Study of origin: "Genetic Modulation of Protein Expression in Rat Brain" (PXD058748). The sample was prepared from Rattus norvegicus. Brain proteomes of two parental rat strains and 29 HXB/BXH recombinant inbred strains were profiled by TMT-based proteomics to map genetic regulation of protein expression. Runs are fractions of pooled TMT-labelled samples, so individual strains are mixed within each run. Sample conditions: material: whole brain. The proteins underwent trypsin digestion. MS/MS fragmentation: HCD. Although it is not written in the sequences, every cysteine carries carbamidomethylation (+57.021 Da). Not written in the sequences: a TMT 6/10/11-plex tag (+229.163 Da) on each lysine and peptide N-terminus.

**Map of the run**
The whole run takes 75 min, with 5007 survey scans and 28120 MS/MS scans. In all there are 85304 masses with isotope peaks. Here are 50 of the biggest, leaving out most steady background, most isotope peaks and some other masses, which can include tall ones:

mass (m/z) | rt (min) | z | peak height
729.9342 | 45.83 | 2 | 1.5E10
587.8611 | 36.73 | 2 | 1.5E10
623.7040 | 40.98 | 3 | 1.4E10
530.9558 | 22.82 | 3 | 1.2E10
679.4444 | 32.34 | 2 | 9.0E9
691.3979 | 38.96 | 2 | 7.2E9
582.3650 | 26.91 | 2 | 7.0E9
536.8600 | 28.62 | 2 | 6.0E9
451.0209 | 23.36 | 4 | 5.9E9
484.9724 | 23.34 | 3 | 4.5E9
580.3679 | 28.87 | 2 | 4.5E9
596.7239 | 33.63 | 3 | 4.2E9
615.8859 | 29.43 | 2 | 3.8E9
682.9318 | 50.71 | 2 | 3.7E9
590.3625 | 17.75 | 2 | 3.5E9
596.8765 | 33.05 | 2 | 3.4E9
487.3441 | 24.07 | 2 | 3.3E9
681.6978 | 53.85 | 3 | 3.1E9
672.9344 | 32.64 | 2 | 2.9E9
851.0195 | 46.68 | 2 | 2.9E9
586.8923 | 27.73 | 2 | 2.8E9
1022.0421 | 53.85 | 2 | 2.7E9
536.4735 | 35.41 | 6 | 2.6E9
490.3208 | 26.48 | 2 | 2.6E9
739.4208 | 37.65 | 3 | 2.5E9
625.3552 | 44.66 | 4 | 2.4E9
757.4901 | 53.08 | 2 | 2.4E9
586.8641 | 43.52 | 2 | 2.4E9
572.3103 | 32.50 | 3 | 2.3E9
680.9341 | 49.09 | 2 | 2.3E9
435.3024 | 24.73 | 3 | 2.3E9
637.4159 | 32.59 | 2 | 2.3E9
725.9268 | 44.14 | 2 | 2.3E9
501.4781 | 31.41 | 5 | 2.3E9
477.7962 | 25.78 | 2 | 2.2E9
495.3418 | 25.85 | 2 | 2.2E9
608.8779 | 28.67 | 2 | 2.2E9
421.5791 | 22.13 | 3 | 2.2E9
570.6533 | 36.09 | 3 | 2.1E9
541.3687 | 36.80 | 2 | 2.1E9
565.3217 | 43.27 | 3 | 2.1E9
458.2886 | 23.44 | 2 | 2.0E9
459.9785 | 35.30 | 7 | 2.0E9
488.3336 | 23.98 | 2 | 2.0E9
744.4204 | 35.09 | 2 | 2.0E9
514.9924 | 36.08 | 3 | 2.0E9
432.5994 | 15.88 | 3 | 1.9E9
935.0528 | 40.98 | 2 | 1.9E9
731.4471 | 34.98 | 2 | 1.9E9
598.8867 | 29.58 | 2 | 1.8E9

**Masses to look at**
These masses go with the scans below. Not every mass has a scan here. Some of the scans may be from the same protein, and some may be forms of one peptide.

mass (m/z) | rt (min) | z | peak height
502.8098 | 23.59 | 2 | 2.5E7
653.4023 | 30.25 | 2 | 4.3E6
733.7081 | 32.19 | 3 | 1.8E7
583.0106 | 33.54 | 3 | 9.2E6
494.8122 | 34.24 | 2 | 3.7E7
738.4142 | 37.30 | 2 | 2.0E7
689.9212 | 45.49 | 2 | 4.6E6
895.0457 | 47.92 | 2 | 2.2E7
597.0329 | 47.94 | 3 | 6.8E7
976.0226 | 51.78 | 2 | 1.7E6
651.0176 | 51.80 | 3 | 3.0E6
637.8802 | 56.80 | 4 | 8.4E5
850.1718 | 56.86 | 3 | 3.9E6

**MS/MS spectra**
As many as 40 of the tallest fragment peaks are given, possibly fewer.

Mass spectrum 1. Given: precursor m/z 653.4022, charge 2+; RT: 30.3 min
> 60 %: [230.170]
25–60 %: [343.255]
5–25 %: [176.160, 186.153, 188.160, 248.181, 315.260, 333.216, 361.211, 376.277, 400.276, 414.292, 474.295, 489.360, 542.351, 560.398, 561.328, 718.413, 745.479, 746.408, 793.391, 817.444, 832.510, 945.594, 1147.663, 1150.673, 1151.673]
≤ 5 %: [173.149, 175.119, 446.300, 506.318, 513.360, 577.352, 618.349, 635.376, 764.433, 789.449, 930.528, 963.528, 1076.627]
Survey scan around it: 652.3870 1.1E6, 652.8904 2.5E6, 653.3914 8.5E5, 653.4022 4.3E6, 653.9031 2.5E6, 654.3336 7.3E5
Peptide matches:
1) MLSGQALK - 99%
Fragment annotation: 376.277 y1; 489.360 y2; 560.398 y3; 745.479 y5; 832.510 y6; 945.594 y7; 361.211 b1; 474.295 b2; 561.328 b3; 618.349 b4; 746.408 b5; 817.444 b6; 930.528 b7; 333.216 a1; 446.300 a2; 718.413 a5; 789.449 a6; 230.170 cleaved tag

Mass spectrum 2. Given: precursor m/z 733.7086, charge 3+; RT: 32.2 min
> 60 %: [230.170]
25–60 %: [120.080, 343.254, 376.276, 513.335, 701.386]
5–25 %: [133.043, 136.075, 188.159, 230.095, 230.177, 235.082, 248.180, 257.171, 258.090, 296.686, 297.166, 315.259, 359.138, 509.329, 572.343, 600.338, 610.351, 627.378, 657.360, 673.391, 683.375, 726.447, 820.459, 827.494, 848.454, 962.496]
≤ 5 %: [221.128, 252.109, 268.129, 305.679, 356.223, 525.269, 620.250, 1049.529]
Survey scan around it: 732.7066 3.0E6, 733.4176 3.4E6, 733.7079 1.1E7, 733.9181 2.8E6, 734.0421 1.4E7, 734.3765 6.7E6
Peptide matches:
1) LPCTFNSCYTVNHK - 99%
Fragment annotation: 376.276 y1; 513.335 y2; 257.171 y2²⁺; 627.378 y3; 726.447 y4; 827.494 y5; 343.254 b1; 600.338 b3; 701.386 b4; 848.454 b5; 962.496 b6; 1049.529 b7; 610.351 y3-NH3; 305.679 y3-NH3²⁺; 683.375 b4-H2O; 315.259 a1; 572.343 a3; 673.391 a4; 820.459 a5; 230.095 int. PC-CO; 252.109 int. NH; 258.090 int. PC; 359.138 int. PCT; 620.250 int. PCTFN; 120.080 imm F; 133.043 imm C(cam); 136.075 imm Y; 230.170 cleaved tag

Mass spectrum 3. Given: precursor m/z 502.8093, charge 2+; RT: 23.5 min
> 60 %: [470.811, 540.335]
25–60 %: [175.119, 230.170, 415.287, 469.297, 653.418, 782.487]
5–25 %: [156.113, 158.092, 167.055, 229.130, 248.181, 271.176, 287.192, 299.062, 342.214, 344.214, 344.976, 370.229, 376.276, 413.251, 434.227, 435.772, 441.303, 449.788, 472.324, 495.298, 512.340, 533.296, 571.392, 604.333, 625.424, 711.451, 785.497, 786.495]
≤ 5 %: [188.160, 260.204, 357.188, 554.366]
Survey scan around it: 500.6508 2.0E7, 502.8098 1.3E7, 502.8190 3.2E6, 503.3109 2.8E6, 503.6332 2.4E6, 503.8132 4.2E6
Peptide matches:
1) GM(ox)VALLR - 99%
Fragment annotation: 175.119 y1; 472.324 y4; 571.392 y5; 287.192 b1; 434.227 b2; 533.296 b3; 604.333 b4; 158.092 y1-NH3; 271.176 y2-NH3; 554.366 y5-NH3; 370.229 b2-CH4SO; 469.297 b3-CH4SO; 540.335 b4-CH4SO; 653.418 b5-CH4SO; 470.811 precursor-CH4SO²⁺; 230.170 cleaved tag

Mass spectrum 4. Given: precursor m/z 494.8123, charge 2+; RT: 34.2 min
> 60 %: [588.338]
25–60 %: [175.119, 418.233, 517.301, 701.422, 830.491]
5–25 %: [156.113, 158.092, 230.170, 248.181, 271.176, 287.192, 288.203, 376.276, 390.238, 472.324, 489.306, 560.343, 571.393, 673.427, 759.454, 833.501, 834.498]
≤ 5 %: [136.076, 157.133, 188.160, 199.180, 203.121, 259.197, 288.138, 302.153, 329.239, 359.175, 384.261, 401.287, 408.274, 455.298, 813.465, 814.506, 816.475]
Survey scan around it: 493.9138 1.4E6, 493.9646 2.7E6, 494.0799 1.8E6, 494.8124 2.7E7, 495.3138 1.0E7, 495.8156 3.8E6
Against scan 3, the neutral mass is about 15.99 Da lighter. Shared peaks include scan 3's b1, y1, y4 and y5. Shifted by that mass: that scan's b2 to 418.233, b3 to 517.301, b4 to 588.338.
Peptide matches:
1) GMVALLR - 99%
Fragment annotation: 175.119 y1; 288.203 y2; 401.287 y3; 472.324 y4; 571.393 y5; 287.192 b1; 418.233 b2; 517.301 b3; 588.338 b4; 701.422 b5; 814.506 b6; 158.092 y1-NH3; 271.176 y2-NH3; 384.261 y3-NH3; 455.298 y4-NH3; 259.197 a1; 390.238 a2; 489.306 a3; 560.343 a4; 673.427 a5; 302.153 int. MVA; 230.170 cleaved tag

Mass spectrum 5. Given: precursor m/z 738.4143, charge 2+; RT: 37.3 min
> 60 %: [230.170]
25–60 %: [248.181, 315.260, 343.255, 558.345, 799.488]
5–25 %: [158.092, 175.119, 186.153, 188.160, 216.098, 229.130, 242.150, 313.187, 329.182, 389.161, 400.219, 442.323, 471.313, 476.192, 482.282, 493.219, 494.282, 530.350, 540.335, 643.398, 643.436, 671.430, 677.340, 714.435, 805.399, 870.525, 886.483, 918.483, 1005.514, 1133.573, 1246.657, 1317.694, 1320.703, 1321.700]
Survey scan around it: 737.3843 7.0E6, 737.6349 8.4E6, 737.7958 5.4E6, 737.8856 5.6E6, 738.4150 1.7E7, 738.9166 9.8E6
Peptide matches:
1) LQSLQALSCAR - 99%
Fragment annotation: 175.119 y1; 493.219 y4; 677.340 y6; 805.399 y7; 918.483 y8; 1005.514 y9; 1133.573 y10; 343.255 b1; 471.313 b2; 558.345 b3; 671.430 b4; 799.488 b5; 870.525 b6; 158.092 y1-NH3; 229.130 y2-NH3; 389.161 y3-NH3; 476.192 y4-NH3; 540.335 b3-H2O; 315.260 a1; 530.350 a3; 643.436 a4; 216.098 int. QS; 242.150 int. LQ; 313.187 int. LQA; 329.182 int. QSL; 400.219 int. SLQA; 230.170 cleaved tag

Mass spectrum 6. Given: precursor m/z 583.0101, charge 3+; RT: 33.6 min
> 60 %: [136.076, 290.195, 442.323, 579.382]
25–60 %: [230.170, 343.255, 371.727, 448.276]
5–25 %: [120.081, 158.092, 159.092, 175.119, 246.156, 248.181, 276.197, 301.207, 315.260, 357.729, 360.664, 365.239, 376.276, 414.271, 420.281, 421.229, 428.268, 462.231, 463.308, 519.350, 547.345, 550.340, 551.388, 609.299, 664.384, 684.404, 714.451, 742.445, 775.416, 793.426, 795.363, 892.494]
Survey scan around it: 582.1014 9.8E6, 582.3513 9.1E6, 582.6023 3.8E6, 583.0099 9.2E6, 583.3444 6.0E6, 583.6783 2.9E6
Peptide matches:
1) IVHYLVENSSK - 99%
Fragment annotation: 376.276 y1; 463.308 y2; 550.340 y3; 664.384 y4; 793.426 y5; 892.494 y6; 343.255 b1; 442.323 b2; 579.382 b3; 290.195 b3²⁺; 742.445 b4; 371.727 b4²⁺; 428.268 b5²⁺; 775.416 y5-H2O; 315.260 a1; 551.388 a3; 714.451 a4; 136.076 imm Y; 230.170 cleaved tag

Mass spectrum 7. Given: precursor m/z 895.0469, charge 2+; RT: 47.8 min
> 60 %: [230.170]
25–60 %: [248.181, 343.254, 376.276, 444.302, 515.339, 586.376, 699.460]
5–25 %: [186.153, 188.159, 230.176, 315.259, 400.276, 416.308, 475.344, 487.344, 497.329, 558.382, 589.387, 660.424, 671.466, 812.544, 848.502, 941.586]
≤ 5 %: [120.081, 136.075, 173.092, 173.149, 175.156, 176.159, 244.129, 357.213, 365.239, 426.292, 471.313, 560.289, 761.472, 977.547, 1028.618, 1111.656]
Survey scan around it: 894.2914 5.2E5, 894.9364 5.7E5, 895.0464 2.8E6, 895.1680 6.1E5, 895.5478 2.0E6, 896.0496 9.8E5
Peptide matches:
1) LTAALLESTANVK - 99%
Fragment annotation: 376.276 y1; 475.344 y2; 589.387 y3; 660.424 y4; 761.472 y5; 848.502 y6; 977.547 y7; 343.254 b1; 444.302 b2; 515.339 b3; 586.376 b4; 699.460 b5; 812.544 b6; 941.586 b7; 1028.618 b8; 426.292 b2-H2O; 497.329 b3-H2O; 1111.656 b9-H2O; 315.259 a1; 416.308 a2; 487.344 a3; 558.382 a4; 671.466 a5; 173.092 int. TA; 244.129 int. TAA; 357.213 int. TAAL; 230.170 cleaved tag

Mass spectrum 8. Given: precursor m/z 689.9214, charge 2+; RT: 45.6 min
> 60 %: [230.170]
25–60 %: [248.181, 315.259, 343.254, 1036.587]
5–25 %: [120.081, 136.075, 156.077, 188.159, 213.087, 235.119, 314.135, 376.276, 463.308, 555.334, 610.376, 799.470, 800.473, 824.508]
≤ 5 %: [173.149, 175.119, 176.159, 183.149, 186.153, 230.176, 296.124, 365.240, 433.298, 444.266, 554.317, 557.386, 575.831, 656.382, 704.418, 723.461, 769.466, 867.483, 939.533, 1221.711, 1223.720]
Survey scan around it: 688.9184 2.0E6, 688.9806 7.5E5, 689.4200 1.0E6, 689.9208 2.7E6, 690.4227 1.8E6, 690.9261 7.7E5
Peptide matches:
1) LPDTLFSK - 99%
Fragment annotation: 376.276 y1; 463.308 y2; 610.376 y3; 723.461 y4; 824.508 y5; 939.533 y6; 1036.587 y7; 343.254 b1; 555.334 b3; 656.382 b4; 769.466 b5; 315.259 a1; 213.087 int. PD; 296.124 int. PDT-H2O; 314.135 int. PDT; 120.081 imm F; 230.170 cleaved tag

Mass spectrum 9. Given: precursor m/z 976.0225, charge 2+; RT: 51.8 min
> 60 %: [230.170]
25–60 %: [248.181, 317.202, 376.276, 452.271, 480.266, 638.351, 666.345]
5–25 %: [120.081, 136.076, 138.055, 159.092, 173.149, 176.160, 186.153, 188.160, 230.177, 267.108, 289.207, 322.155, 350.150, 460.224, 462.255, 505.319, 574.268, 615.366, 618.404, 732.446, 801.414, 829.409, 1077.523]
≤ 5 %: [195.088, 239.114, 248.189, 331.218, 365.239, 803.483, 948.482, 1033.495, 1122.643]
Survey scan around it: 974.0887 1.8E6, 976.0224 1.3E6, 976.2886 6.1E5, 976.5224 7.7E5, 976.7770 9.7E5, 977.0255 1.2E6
Peptide matches:
1) SYWYFTAANLEK - 99%
Fragment annotation: 376.276 y1; 505.319 y2; 618.404 y3; 732.446 y4; 803.483 y5; 1122.643 y8; 317.202 b1; 480.266 b2; 666.345 b3; 829.409 b4; 1077.523 b6; 462.255 b2-H2O; 289.207 a1; 452.271 a2; 638.351 a3; 801.414 a4; 322.155 int. YW-CO; 350.150 int. YW; 120.081 imm F; 136.076 imm Y; 159.092 imm W; 230.170 cleaved tag

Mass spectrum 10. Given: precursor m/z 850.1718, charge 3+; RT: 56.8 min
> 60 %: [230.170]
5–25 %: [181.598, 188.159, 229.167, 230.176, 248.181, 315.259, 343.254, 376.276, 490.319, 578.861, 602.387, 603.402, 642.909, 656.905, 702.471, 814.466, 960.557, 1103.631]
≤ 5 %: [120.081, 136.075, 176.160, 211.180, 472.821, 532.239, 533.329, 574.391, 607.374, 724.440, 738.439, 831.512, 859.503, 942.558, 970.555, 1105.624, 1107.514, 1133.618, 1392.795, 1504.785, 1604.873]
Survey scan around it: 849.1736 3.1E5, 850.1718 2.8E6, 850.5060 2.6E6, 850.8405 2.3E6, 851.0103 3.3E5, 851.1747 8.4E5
Peptide matches:
1) IPFKPDGVYIEEVLNK - 99%
Fragment annotation: 376.276 y1; 490.319 y2; 603.402 y3; 702.471 y4; 831.512 y5; 960.557 y6; 1392.795 y10; 1604.873 y12; 1103.631 y15²⁺; 343.254 b1; 472.821 b4²⁺; 578.861 b6²⁺; 607.374 b7²⁺; 656.905 b8²⁺; 738.439 b9²⁺; 859.503 b11²⁺; 315.259 a1; 532.239 int. PDGVY; 602.387 int. PFK; 814.466 int. PFKPD; 120.081 imm F; 136.075 imm Y; 230.170 cleaved tag

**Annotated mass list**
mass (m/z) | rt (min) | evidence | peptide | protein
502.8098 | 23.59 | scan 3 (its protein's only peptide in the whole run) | GM(ox)VALLR | Stk32c (rests on one peptide)
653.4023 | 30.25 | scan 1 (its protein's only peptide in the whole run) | MLSGQALK | Abcb1a (rests on one peptide)
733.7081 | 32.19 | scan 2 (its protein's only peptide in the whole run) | LPCTFNSCYTVNHK | Scn2b (rests on one peptide)
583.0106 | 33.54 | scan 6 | IVHYLVENSSK | Sgsm1
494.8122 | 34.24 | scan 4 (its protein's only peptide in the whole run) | GMVALLR | Stk32c (rests on one peptide)
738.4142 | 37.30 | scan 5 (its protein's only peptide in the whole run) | LQSLQALSCAR | Tbce (rests on one peptide)
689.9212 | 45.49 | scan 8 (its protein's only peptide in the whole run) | LPDTLFSK | Phlpp2 (rests on one peptide)
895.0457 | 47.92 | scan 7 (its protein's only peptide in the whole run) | LTAALLESTANVK | Homer1 (rests on one peptide)
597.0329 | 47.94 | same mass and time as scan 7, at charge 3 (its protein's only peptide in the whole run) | LTAALLESTANVK | Homer1 (rests on one peptide)
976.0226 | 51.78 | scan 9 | SYWYFTAANLEK | Sgsm1
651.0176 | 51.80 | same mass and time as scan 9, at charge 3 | SYWYFTAANLEK | Sgsm1
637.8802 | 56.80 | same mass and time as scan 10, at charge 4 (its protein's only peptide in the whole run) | IPFKPDGVYIEEVLNK | Ogfrl1 (rests on one peptide)
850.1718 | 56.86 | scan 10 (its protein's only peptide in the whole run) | IPFKPDGVYIEEVLNK | Ogfrl1 (rests on one peptide)

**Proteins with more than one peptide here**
- Scans 6 and 9: 2 peptides of Small G protein signaling modulator 1 (Sgsm1, A0A8I6A6E1). These scans cover residues 143-153 and 949-960 of its 1148 residues.